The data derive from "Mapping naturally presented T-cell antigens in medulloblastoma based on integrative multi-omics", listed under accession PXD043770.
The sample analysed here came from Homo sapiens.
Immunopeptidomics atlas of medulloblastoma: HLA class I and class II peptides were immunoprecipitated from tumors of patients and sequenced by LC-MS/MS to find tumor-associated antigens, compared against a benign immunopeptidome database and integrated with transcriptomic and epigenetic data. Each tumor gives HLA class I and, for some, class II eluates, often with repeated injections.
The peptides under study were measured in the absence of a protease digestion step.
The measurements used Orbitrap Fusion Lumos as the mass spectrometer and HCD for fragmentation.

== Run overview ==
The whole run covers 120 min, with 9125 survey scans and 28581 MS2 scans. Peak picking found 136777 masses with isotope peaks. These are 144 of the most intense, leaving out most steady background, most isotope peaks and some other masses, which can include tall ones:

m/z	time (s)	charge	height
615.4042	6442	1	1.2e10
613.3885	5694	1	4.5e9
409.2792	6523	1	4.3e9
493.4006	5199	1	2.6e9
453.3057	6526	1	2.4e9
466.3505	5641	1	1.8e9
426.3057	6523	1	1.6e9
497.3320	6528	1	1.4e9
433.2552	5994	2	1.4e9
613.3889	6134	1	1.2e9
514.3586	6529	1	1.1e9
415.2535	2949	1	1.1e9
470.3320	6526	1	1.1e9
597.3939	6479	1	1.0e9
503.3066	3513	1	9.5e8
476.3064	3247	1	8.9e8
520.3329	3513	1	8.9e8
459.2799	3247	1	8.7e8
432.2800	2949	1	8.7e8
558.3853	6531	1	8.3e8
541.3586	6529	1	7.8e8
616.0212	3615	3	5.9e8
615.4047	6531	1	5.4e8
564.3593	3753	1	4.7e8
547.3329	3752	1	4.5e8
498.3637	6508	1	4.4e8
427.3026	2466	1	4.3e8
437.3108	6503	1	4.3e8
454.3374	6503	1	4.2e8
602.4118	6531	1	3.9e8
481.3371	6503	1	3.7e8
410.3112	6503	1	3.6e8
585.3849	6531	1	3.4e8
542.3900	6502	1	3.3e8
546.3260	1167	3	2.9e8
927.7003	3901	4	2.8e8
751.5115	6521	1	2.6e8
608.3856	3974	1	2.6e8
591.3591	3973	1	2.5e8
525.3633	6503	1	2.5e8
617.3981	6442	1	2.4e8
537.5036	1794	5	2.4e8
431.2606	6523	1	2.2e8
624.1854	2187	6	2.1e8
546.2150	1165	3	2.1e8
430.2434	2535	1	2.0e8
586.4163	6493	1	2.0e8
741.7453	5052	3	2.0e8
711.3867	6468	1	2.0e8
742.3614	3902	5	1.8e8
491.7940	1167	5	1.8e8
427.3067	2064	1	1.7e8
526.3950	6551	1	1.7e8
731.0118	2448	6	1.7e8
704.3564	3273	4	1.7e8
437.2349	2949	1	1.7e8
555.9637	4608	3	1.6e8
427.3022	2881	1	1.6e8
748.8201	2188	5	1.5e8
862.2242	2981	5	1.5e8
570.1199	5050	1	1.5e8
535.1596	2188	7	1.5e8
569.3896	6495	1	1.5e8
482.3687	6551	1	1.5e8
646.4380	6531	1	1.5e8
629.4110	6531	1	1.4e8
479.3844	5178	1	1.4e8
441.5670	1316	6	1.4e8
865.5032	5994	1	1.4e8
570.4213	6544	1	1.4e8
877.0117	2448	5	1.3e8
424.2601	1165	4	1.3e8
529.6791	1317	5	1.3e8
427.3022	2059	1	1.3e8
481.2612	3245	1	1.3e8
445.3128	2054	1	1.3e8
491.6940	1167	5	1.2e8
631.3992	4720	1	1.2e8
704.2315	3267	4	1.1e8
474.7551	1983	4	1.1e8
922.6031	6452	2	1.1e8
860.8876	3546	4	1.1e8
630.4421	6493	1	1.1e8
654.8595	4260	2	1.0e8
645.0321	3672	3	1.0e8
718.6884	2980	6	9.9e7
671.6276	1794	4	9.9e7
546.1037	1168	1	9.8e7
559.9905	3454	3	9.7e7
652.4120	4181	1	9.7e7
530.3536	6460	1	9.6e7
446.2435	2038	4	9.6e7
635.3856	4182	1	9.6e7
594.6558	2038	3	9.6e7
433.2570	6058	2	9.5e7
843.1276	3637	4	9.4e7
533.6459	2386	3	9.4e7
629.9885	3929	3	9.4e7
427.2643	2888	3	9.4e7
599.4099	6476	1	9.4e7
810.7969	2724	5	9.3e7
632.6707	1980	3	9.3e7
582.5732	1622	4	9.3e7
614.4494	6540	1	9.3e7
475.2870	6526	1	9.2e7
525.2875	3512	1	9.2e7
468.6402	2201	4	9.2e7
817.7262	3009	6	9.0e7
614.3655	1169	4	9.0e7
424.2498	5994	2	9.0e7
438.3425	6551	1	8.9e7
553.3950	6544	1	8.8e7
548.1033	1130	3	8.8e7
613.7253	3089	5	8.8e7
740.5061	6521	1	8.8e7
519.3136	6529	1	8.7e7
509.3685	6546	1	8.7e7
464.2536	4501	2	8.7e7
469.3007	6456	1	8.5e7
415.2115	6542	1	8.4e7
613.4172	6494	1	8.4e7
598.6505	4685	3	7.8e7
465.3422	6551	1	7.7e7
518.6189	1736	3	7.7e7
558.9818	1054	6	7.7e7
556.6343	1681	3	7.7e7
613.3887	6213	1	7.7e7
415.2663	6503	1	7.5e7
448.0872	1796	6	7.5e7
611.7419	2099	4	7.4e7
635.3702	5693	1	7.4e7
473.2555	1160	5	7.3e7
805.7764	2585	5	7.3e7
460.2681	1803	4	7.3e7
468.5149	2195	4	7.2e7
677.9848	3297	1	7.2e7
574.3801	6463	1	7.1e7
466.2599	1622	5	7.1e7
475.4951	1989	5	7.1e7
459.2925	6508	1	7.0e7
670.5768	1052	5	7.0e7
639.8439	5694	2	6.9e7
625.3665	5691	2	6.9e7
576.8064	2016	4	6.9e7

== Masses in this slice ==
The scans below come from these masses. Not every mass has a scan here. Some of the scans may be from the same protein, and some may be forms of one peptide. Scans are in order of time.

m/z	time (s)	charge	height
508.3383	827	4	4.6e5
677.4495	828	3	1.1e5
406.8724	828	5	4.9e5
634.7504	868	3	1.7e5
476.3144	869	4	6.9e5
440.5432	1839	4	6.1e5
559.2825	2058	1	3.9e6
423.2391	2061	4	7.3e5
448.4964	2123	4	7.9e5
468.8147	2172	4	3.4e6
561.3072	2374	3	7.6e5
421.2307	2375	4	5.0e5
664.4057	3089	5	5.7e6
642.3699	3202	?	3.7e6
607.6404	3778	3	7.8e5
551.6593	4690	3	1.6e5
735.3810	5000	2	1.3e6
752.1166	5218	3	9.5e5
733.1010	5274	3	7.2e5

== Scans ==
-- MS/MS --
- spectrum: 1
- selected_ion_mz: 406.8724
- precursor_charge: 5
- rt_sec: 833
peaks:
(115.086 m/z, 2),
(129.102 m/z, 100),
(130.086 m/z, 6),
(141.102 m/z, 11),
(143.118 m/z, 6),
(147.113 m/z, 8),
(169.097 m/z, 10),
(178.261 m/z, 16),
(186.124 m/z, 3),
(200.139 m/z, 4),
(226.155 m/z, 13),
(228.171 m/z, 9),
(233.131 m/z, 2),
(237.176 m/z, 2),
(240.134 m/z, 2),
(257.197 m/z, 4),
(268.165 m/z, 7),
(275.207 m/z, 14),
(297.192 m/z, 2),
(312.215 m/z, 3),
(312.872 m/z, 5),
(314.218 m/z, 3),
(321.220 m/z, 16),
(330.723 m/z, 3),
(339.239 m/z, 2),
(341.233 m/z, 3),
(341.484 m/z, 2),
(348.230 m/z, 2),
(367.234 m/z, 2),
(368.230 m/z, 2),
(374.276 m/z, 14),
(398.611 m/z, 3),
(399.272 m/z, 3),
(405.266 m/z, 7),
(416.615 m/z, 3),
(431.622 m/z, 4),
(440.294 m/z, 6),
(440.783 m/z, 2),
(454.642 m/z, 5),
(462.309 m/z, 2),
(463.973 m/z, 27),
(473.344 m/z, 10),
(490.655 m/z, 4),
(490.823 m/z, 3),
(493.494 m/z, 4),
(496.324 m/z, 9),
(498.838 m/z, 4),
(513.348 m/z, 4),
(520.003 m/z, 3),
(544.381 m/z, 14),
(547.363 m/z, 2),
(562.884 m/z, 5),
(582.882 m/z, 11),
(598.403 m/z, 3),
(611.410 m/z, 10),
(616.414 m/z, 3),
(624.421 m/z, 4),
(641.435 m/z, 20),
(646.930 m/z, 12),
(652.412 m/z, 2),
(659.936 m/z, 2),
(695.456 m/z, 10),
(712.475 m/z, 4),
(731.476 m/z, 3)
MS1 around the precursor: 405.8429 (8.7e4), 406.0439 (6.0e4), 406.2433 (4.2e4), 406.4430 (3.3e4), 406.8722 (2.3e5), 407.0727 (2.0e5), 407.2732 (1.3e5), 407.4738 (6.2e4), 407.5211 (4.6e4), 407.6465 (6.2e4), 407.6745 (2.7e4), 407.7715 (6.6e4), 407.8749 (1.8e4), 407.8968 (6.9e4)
Ranking:
1. PKGKKAKGKKVAPAPAVVKK, probability 0.99
Protein: Large ribosomal subunit protein eL8 (RPL7A, P62424)
Matched peaks:
129.102	y1-H2O
130.086	y1-NH3
141.102	int(AP-CO)
147.113	y1
169.097	int(AP)
186.124	int(KG)
200.139	int(KA)
226.155	b2
228.171	int(KV)
237.176	y4^2
240.134	int(APA)
257.197	y2-H2O
268.165	int(VAP)
275.207	y2
297.192	b6-NH3^2
314.218	int(KGK)
321.220	y6^2
367.234	int(PAVV)
374.276	y3
405.266	y8^2
431.622	y13^3
440.294	b13^3
440.783	y9^2
462.309	b9^2
463.973	b14^3
473.344	y4
496.324	b15^3
520.003	b16^3
544.381	y5
611.410	b12^2
641.435	y6
646.930	y13^2
659.936	b13^2
695.456	b14^2
712.475	y7

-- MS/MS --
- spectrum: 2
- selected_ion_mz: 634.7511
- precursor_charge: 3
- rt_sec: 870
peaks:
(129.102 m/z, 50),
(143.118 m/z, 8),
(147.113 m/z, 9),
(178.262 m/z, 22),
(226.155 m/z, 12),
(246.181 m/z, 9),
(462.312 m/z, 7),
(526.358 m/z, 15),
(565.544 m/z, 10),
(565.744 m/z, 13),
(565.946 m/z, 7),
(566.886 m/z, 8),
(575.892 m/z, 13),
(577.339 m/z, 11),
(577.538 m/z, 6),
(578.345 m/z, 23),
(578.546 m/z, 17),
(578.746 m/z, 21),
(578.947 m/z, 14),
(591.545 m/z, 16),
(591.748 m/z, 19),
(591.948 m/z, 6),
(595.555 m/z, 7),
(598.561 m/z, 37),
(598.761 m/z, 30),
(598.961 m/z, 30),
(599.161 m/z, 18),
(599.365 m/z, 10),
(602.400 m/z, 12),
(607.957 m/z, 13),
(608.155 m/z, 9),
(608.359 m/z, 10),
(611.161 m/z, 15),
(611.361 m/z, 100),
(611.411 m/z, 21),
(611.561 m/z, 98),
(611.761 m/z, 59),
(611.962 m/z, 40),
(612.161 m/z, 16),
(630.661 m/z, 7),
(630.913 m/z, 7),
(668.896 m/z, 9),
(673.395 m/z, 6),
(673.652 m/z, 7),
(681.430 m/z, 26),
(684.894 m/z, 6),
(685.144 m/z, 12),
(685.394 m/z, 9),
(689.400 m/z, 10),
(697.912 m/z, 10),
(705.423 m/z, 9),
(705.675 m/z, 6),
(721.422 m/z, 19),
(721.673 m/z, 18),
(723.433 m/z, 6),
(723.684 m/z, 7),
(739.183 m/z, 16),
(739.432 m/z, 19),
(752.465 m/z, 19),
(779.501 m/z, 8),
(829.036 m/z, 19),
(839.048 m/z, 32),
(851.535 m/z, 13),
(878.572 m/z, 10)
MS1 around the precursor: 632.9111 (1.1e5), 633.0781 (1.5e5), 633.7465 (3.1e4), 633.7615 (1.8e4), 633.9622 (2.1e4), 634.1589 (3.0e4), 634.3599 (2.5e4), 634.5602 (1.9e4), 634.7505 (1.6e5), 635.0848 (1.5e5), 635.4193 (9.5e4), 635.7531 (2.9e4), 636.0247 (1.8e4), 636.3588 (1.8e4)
Against scan 1, the neutral mass is about 128.09 Da lighter. The peaks in common include that scan's b2, b9^2, b12^2 and y1. Moved by the same mass: that scan's y3 to 246.181 (y2 here).
Ranking:
1. PKGKKAKGKKVAPAPAVVK, probability 0.90
Protein: Large ribosomal subunit protein eL8 (RPL7A, P62424)
Matched peaks:
129.102	y1-H2O
147.113	y1
226.155	b2
246.181	y2
462.312	b9^2
526.358	b10^2
566.886	b11-H2O^2
575.892	b11^2
602.400	b12-H2O^2
611.411	b12^2
681.430	y7
752.465	y8
779.501	b16^2
829.036	b17^2
839.048	y17^2
851.535	y9
878.572	b18^2

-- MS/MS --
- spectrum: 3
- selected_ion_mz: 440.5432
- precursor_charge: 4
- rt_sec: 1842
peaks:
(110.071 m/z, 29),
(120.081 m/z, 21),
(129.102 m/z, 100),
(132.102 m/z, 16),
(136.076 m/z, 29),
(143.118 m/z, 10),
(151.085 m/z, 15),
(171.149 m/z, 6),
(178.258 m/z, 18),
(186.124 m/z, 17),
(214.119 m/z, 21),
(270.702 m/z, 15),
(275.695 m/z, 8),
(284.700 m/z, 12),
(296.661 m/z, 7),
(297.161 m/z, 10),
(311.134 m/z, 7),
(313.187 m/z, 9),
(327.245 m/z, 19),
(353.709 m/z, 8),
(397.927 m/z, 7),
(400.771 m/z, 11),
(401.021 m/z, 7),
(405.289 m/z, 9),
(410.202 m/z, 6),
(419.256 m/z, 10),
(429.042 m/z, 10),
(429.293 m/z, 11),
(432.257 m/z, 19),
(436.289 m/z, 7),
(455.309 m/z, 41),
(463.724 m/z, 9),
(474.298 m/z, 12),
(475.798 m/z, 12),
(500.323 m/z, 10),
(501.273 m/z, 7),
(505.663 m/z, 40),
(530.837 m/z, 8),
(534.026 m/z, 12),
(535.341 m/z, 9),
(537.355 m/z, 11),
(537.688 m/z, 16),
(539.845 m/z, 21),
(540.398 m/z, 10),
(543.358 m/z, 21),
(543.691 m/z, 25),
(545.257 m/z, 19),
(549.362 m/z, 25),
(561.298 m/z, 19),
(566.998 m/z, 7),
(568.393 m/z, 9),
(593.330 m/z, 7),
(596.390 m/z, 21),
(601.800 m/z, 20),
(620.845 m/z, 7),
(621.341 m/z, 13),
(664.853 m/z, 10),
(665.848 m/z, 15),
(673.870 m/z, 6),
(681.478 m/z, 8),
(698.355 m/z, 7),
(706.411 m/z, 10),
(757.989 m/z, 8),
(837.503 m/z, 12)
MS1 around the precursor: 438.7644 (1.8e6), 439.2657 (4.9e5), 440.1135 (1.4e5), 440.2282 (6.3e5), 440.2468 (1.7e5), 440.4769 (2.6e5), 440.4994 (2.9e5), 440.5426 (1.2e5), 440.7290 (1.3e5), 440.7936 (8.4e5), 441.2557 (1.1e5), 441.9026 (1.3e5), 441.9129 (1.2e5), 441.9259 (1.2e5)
Ranking:
1. RLGKILKIHRNGKLL, probability 0.99
Protein: Lysine-specific demethylase PHF2 (PHF2, O75151)
Matched peaks:
110.071	imm. H
132.102	y1
275.695	b5-H2O^2
284.700	b5^2
397.927	y10^3
405.289	b7^2
419.256	y7^2
436.289	precursor-NH3^4
455.309	b4
475.798	y8^2
505.663	b13^3
539.845	y9^2
540.398	a5
543.358	b14^3
543.691	b14^3+i
568.393	b5
596.390	y10^2
681.478	b6
757.989	b13^2
837.503	y7

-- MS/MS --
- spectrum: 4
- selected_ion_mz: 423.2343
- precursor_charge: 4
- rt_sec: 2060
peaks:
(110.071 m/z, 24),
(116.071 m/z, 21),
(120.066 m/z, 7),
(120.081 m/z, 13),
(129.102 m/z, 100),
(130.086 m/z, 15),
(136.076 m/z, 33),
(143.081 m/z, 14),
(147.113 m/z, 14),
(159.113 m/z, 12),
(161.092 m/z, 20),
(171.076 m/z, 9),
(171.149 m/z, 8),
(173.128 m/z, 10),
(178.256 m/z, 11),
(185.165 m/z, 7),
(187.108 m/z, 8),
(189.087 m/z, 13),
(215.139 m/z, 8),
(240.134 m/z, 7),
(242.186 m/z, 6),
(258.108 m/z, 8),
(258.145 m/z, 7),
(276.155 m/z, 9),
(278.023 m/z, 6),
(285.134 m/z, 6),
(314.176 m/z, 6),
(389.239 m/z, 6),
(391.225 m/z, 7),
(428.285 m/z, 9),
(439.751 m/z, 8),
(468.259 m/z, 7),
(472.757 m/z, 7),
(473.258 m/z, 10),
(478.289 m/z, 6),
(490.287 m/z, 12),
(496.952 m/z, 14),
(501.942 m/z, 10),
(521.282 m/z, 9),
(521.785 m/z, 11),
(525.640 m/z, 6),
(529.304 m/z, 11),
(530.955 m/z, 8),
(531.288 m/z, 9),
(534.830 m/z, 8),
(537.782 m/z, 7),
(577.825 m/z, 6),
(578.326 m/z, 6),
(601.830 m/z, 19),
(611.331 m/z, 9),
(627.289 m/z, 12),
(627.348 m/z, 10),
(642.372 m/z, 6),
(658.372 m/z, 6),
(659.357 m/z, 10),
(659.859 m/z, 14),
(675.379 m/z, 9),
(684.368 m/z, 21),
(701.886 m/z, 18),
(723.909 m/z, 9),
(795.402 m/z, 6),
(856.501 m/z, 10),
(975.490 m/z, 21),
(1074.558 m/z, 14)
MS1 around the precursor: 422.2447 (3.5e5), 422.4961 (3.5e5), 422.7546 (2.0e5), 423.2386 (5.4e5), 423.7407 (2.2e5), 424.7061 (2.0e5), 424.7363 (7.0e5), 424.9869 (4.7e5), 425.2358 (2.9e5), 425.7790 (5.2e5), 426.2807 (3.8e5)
Ranking:
1. VSTSLKVYQGHTLEK, probability 0.99
Protein: Alpha-1,3-mannosyl-glycoprotein 4-beta-N-acetylglucosaminyltransferase A (MGAT4A, Q9UM21)
Matched peaks:
110.071	imm. H
129.102	y1-H2O
130.086	y1-NH3
136.076	imm. Y
147.113	y1
159.113	a2
161.092	int(ST-CO)
171.076	int(ST-H2O)
187.108	b2
189.087	int(ST)
215.139	int(TL)
242.186	int(LK)
258.145	y2-H2O
276.155	y2
314.176	y5^2
389.239	y3
428.285	int(SLKV)
439.751	b8^2
468.259	y12^3
473.258	y4-NH3
490.287	y4
501.942	y13^3
530.955	y14^3
531.288	y14^3+i
537.782	y9^2
601.830	y10^2
627.348	y5
658.372	y11^2
684.368	y6
701.886	y12^2
795.402	y7-NH3
975.490	y8
1074.558	y9

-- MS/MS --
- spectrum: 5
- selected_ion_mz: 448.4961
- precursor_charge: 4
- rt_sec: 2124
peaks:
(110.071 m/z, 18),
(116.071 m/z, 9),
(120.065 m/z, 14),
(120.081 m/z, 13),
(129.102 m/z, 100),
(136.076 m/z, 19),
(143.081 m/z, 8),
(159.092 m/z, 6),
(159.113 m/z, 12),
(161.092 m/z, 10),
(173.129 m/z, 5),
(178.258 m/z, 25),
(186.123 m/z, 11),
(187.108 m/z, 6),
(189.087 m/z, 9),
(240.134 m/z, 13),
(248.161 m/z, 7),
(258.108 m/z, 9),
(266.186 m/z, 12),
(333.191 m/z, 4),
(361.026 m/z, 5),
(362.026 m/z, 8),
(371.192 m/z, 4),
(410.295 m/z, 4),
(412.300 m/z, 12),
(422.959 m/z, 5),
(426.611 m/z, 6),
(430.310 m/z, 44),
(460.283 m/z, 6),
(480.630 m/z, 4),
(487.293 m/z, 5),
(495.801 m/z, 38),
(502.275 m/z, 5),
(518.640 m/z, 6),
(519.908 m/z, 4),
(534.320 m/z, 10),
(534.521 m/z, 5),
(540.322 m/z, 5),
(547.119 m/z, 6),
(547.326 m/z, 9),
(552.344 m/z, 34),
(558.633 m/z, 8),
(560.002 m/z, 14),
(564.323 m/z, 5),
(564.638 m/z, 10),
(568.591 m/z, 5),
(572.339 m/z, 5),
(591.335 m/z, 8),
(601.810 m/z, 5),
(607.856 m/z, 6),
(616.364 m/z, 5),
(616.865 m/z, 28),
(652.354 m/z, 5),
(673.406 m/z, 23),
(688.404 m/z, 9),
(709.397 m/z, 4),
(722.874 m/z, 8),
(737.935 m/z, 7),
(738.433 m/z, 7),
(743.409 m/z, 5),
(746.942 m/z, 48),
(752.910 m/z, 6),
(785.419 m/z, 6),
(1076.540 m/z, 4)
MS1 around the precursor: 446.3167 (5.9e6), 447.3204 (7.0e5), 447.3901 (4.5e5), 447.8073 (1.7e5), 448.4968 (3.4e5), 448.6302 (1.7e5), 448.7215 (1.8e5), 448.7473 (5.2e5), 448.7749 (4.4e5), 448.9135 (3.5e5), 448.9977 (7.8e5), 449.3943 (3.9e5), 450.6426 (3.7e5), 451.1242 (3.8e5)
Compared with scan 4, the neutral mass is about 101.05 Da heavier. Recurring here: that scan's b2. Shifted by that mass, divided by the ion's charge: scan 4's y1 to 248.161 (y2 here), y4 to 591.335 (y5 here), y6 to 785.419 (y7 here), y8 to 1076.540 (y9 here), y10^2 to 652.354 (y11^2 here).
Ranking:
1. VSTSLKVYQGHTLEKT, probability 0.99
Protein: Alpha-1,3-mannosyl-glycoprotein 4-beta-N-acetylglucosaminyltransferase A (MGAT4A, Q9UM21)
Matched peaks:
110.071	imm. H
116.071	y2-NH3^2
120.065	y1
136.076	imm. Y
159.113	a2
187.108	b2
248.161	y2
564.638	y15^3
591.335	y5
616.364	b6
652.354	y11^2
743.409	y13-H2O^2
785.419	y7
1076.540	y9

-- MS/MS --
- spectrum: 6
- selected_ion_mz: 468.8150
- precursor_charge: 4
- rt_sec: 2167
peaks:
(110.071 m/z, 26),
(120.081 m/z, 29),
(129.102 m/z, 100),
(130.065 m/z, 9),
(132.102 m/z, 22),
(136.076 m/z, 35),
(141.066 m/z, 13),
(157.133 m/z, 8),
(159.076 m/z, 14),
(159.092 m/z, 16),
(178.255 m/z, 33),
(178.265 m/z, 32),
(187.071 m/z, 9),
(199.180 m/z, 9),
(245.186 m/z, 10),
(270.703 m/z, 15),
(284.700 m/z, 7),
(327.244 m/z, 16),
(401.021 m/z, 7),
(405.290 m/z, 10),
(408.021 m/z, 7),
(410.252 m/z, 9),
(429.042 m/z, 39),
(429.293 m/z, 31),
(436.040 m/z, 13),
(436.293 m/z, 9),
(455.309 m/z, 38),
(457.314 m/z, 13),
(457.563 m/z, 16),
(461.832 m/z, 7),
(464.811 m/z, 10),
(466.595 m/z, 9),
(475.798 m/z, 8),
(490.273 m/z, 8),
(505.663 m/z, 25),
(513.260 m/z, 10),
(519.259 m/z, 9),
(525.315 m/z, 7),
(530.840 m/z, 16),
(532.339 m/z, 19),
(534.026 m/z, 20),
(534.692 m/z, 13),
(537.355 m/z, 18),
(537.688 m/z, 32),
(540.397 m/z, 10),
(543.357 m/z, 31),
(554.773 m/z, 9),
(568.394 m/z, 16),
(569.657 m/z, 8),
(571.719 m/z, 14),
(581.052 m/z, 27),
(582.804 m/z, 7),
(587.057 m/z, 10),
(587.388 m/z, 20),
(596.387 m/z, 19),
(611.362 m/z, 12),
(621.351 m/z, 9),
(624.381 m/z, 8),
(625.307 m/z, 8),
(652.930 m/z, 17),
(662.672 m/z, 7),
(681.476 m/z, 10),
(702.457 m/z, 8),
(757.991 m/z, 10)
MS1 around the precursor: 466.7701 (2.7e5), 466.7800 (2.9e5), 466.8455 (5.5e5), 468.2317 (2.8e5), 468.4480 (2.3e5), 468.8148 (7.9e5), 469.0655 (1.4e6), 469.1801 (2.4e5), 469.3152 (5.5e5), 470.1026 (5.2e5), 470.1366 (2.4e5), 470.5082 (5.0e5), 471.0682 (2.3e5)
Against scan 3, the neutral mass is about 113.09 Da heavier. The peaks in common include scan 3's b5, b5^2, b6, b7^2, b13^2, b13^3, b14^3 and y1. Shifted by that mass, divided by the ion's charge: scan 3's y7^2 to 475.798 (y8^2 here), y8^2 to 532.339 (y9^2 here), y9^2 to 596.387 (y10^2 here), y10^2 to 652.930 (y11^2 here).
Ranking:
1. RLGKILKIHRNGKLLL, probability 0.99
Protein: Lysine-specific demethylase PHF2 (PHF2, O75151)
Matched peaks:
110.071	imm. H
132.102	y1
245.186	y2
284.700	b5^2
405.290	b7^2
455.309	b4
461.832	b8^2
475.798	y8^2
505.663	b13^3
532.339	y9^2
540.397	a5
543.357	b14^3
568.394	b5
581.052	b15^3
596.387	y10^2
652.930	y11^2
681.476	b6
757.991	b13^2

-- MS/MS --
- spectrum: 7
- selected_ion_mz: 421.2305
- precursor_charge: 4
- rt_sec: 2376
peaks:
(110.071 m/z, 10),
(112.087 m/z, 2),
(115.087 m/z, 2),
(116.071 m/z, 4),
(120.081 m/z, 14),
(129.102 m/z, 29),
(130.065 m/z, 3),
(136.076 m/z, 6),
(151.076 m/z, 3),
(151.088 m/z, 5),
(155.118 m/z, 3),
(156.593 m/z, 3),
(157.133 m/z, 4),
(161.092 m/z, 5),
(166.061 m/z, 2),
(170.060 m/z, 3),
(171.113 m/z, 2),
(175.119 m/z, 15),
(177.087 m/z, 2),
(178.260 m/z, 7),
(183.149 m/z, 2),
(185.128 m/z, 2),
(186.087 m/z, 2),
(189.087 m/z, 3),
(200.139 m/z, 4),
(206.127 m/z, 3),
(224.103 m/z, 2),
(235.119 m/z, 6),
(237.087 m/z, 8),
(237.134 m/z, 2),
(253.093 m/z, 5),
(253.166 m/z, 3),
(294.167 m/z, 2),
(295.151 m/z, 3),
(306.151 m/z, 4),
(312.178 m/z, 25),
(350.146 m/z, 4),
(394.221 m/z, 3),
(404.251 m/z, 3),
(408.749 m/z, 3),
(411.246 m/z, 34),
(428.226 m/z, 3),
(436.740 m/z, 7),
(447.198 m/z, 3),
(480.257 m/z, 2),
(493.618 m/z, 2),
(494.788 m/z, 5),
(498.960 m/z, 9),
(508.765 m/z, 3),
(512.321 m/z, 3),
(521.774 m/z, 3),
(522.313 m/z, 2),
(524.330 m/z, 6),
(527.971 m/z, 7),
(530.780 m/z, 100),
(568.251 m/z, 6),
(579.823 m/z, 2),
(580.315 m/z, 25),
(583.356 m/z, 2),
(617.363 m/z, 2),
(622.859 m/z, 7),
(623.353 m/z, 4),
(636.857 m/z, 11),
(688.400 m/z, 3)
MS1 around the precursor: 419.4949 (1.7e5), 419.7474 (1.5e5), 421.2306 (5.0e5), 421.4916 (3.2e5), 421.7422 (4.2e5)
Ranking:
1. APHDFANIKANVKVAS, probability 0.90
Protein: Coatomer subunit beta (COPB1, P53618)
Matched peaks:
110.071	imm. H
120.081	imm. F
151.088	b2-H2O
177.087	y2
306.151	b3
404.251	y4
408.749	y8^2
522.313	y10^2
568.251	b5
617.363	y6
622.859	y12-NH3^2
688.400	y7

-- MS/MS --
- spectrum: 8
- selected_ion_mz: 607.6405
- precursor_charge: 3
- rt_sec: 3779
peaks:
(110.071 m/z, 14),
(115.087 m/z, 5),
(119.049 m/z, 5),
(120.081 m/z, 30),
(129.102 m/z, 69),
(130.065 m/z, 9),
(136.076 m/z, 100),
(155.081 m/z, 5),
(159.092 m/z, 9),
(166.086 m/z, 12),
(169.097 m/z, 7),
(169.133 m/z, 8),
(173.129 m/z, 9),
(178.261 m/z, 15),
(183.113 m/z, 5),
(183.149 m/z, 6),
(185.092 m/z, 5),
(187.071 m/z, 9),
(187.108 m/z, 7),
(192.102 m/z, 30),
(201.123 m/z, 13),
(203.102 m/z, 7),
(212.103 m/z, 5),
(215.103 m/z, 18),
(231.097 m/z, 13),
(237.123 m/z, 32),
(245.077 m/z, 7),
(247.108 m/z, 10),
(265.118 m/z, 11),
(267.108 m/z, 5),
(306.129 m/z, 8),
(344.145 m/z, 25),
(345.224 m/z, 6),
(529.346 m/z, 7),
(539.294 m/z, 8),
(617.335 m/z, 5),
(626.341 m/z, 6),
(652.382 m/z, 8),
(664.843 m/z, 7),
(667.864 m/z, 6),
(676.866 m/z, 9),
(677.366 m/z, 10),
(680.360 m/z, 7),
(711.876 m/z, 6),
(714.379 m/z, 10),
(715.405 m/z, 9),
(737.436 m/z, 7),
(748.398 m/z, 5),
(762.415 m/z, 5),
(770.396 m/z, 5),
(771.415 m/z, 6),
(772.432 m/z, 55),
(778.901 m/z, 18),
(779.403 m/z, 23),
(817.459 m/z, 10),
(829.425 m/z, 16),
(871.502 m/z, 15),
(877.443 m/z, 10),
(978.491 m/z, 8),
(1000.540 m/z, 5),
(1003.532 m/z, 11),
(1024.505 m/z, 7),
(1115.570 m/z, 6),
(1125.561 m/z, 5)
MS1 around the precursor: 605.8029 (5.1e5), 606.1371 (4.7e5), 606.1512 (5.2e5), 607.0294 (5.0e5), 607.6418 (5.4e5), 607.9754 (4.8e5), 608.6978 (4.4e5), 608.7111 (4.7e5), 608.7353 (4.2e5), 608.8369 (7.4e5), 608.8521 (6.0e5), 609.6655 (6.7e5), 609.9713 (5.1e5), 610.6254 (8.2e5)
Ranking:
1. YTEVTRYLDFKVTEG, probability 0.90
Protein: Rab GDP dissociation inhibitor beta (GDI2, P50395)
Matched peaks:
120.081	imm. F
136.076	imm. Y
187.071	y2-H2O
237.123	a2
247.108	b2-H2O
265.118	b2
306.129	y3
664.843	y11^2
680.360	y6
714.379	y12^2
778.901	y13^2
779.403	y13^2+i
829.425	y14^2

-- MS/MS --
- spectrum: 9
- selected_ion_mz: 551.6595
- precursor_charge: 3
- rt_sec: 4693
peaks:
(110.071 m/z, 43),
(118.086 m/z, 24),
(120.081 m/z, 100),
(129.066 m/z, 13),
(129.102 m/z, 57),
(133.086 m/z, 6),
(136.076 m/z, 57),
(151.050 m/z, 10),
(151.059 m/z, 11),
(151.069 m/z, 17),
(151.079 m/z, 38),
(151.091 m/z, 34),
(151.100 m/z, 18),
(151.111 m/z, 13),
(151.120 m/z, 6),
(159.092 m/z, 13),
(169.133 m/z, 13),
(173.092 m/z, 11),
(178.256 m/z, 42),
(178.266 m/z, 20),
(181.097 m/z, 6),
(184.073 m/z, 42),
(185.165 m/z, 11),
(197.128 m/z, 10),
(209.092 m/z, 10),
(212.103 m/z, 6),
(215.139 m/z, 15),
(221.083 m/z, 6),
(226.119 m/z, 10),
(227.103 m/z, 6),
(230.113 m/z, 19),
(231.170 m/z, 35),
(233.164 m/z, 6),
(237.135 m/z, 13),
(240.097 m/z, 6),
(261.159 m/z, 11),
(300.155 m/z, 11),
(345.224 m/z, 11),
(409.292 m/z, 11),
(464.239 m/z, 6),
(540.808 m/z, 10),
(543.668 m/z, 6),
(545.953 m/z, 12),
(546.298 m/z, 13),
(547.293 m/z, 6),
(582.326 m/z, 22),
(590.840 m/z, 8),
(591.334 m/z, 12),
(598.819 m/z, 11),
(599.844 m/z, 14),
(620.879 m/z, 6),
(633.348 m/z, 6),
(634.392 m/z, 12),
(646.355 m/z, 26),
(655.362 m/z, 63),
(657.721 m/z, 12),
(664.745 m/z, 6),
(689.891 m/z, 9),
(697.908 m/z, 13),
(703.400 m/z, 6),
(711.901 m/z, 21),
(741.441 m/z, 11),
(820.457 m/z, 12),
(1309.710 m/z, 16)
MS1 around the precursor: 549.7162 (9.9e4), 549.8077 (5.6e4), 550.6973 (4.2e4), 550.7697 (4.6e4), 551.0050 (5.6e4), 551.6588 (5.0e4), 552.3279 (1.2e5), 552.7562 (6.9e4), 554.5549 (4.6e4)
Ranking:
1. KKTYIGEIFTQILV, probability 0.99
Protein: Serpin B6 (SERPINB6, P35237)
Matched peaks:
118.086	y1
120.081	imm. F
129.102	b2^2
136.076	imm. Y
212.103	int(TQ-H2O)
230.113	int(TQ)
231.170	y2
261.159	b4^2
300.155	int(IGE)
540.808	b9^2
582.326	b10-H2O^2
591.334	b10^2
634.392	b5
646.355	b11-H2O^2
655.362	b11^2
703.400	y6-NH3
711.901	b12^2
820.457	b7
1309.710	b11

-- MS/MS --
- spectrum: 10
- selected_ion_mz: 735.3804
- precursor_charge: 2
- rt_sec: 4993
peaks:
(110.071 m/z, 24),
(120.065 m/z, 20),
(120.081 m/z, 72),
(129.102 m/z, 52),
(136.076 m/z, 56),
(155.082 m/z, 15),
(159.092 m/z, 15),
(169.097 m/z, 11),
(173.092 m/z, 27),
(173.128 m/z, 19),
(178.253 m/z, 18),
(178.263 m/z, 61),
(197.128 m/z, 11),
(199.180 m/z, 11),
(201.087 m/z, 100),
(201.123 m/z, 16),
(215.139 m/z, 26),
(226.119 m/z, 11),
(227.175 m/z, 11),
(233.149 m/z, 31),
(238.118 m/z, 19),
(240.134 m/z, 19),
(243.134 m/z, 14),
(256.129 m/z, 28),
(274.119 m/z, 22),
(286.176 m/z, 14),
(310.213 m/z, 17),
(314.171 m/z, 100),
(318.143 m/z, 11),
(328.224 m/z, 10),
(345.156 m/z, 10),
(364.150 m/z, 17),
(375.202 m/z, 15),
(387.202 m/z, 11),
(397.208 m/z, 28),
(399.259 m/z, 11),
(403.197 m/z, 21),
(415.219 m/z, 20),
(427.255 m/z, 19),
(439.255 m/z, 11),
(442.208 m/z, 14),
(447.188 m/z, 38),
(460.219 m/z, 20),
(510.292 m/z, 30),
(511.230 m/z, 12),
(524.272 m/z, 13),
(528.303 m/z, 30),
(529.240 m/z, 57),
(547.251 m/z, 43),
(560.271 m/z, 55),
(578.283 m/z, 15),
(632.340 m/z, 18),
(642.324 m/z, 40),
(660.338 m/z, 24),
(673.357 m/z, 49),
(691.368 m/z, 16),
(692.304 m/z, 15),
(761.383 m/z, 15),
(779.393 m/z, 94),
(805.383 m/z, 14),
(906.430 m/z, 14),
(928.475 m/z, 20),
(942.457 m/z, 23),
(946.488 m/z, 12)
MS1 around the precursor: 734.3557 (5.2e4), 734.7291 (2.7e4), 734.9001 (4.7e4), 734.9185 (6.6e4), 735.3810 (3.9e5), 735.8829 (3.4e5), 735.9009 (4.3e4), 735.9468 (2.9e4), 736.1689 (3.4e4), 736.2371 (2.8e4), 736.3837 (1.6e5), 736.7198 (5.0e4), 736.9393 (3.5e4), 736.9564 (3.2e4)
Ranking:
1. AEILTYPSAFGSIT, probability 0.99
Protein: Deaminated glutathione amidase (NIT1, Q86X76)
Matched peaks:
120.065	y1
120.081	imm. F
136.076	imm. Y
173.092	a2
173.128	int(SI-CO)
199.180	int(IL-CO)
201.087	b2
201.123	int(SI)
215.139	y2-H2O
227.175	int(IL)
233.149	y2
238.118	int(PSA-H2O)
243.134	int(EI)
256.129	int(PSA)
286.176	a3
310.213	int(ILT-H2O)
314.171	b3
328.224	int(ILT)
399.259	a4
403.197	int(PSAF)
427.255	b4
460.219	int(PSAFG)
510.292	b5-H2O
524.272	y5
528.303	b5
547.251	int(PSAFGS)
673.357	b6-H2O
691.368	b6
761.383	y8-H2O
779.393	y8
928.475	b9-H2O
942.457	y9
946.488	b9

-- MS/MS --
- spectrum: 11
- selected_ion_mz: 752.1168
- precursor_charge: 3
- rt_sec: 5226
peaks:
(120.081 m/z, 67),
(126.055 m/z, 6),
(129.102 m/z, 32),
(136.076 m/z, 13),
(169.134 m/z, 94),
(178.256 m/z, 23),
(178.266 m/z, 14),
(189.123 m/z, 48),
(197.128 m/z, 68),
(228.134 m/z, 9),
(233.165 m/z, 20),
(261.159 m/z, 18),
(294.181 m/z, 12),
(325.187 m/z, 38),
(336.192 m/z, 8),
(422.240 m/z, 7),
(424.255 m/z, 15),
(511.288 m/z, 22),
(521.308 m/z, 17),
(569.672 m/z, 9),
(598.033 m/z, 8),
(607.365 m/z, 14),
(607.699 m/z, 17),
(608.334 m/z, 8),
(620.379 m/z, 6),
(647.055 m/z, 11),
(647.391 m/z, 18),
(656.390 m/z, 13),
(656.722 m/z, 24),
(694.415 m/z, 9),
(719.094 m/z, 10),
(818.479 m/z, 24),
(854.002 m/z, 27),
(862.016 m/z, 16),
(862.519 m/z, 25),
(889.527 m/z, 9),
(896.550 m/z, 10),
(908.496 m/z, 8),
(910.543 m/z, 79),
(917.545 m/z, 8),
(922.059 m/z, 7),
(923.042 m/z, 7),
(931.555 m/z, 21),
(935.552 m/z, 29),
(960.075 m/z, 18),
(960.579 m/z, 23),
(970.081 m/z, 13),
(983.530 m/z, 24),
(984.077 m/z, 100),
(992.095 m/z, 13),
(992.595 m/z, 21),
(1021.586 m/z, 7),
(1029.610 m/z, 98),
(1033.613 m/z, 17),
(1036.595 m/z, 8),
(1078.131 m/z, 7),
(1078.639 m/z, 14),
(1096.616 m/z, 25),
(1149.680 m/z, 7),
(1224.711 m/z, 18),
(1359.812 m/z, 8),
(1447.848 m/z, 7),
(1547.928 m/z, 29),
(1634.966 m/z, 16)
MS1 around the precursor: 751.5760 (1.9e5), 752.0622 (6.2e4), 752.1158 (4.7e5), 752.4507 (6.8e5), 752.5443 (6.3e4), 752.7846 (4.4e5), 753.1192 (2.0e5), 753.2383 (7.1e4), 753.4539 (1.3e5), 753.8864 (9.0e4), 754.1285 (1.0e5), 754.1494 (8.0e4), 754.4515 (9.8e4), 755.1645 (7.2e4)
Ranking:
1. VPPVQVSPLIKLGRYSALFLG, probability 0.99
Protein: ATP synthase F(0) complex subunit e, mitochondrial (ATP5ME, P56385)
Matched peaks:
120.081	imm. F
136.076	imm. Y
169.134	a2
189.123	y2
197.128	b2
228.134	int(VQ)
233.165	int(LF-CO)
261.159	int(LF)
294.181	b3
325.187	int(PVQ)
336.192	y3
422.240	int(PPVQ)
424.255	int(PVQV)
511.288	int(PVQVS)
521.308	b5
620.379	b6
719.094	y20^3
908.496	y8-H2O
917.545	b9
923.042	y17-NH3^2
931.555	y17^2
960.075	b18^2
960.579	b18^2+i
983.530	y9
1029.610	y19^2
1033.613	b19^2
1078.131	y20^2
1078.639	y20^2+i
1096.616	y10
1224.711	y11
1547.928	y14
1634.966	y15

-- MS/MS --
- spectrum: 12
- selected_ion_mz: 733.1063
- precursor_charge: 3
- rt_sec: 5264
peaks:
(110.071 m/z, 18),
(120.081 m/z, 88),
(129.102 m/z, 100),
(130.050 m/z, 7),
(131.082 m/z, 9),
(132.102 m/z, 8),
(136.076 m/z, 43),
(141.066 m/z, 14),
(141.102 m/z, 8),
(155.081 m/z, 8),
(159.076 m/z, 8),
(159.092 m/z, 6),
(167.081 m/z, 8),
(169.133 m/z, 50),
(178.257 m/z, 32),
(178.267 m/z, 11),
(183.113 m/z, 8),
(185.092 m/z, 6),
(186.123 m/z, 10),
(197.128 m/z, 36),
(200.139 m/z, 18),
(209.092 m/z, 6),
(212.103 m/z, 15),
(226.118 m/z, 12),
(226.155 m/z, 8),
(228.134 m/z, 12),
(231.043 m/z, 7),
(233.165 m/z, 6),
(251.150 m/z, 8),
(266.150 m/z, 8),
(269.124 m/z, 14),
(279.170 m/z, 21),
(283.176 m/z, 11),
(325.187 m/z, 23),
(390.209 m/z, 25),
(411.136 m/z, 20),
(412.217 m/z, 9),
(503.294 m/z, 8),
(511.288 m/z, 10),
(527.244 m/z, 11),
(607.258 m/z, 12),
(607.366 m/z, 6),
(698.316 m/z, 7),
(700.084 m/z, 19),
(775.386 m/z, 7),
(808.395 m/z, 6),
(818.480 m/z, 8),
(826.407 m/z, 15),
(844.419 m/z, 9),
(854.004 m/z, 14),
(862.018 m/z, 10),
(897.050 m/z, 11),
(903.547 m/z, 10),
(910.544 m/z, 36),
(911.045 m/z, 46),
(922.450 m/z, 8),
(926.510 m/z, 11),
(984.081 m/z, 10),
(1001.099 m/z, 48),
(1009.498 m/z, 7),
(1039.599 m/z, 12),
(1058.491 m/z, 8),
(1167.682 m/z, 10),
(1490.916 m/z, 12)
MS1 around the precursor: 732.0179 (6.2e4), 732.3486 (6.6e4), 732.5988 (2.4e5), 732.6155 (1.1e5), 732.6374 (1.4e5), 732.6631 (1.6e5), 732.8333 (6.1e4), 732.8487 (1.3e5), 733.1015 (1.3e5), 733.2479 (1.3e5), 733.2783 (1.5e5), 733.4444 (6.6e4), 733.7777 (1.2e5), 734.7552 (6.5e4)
Compared with scan 11, this peptide measures about 57.03 Da lighter. Shared peaks include that scan's b2. Moved by the same mass, divided by the ion's charge: scan 11's y9 to 926.510 (y8 here), y10 to 1039.599 (y9 here), y11 to 1167.682 (y10 here), y14 to 1490.916 (y13 here), y19^2 to 1001.099 (y18^2 here).
Ranking:
1. VPPVQVSPLIKLGRYSALFL, probability 0.90
Protein: ATP synthase F(0) complex subunit e, mitochondrial (ATP5ME, P56385)
Matched peaks:
120.081	imm. F
132.102	y1
136.076	imm. Y
169.133	a2
197.128	b2
279.170	y2
325.187	int(PVQ)
412.217	int(QVSP)
503.294	b5-H2O
511.288	y9-H2O^2
700.084	y19^3
903.547	b17^2
926.510	y8
1001.099	y18^2
1039.599	y9
1167.682	y10
1490.916	y13

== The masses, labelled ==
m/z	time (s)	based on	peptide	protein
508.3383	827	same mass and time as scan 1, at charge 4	PKGKKAKGKKVAPAPAVVKK	RPL7A
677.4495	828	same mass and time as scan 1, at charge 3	PKGKKAKGKKVAPAPAVVKK	RPL7A
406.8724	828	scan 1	PKGKKAKGKKVAPAPAVVKK	RPL7A
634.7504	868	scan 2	PKGKKAKGKKVAPAPAVVK	RPL7A
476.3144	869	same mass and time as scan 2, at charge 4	PKGKKAKGKKVAPAPAVVK	RPL7A
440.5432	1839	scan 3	RLGKILKIHRNGKLL	PHF2
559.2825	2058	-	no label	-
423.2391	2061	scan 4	VSTSLKVYQGHTLEK	MGAT4A
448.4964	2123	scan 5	VSTSLKVYQGHTLEKT	MGAT4A
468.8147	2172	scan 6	RLGKILKIHRNGKLLL	PHF2
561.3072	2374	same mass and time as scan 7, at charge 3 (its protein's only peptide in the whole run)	APHDFANIKANVKVAS	COPB1 (rests on one peptide)
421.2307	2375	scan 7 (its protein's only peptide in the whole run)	APHDFANIKANVKVAS	COPB1 (rests on one peptide)
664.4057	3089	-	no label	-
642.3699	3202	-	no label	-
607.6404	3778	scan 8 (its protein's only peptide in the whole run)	YTEVTRYLDFKVTEG	GDI2 (rests on one peptide)
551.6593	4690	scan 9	KKTYIGEIFTQILV	SERPINB6
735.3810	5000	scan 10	AEILTYPSAFGSIT	NIT1
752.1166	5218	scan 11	VPPVQVSPLIKLGRYSALFLG	ATP5ME
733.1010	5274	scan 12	VPPVQVSPLIKLGRYSALFL	ATP5ME

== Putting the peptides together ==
- Scans 1 and 2: 2 peptides of Large ribosomal subunit protein eL8 (RPL7A, P62424). These scans cover residues 2-21 of its 266 residues.
- Scans 3 and 6: 2 peptides of Lysine-specific demethylase PHF2 (PHF2, O75151). These scans cover residues 1081-1096 of its 1096 residues.
- Scans 4 and 5: 2 peptides of Alpha-1,3-mannosyl-glycoprotein 4-beta-N-acetylglucosaminyltransferase A (MGAT4A, Q9UM21). These scans cover residues 396-411 of its 535 residues.
- Scans 11 and 12: 2 peptides of ATP synthase F(0) complex subunit e, mitochondrial (ATP5ME, P56385). These scans cover residues 2-22 of its 69 residues.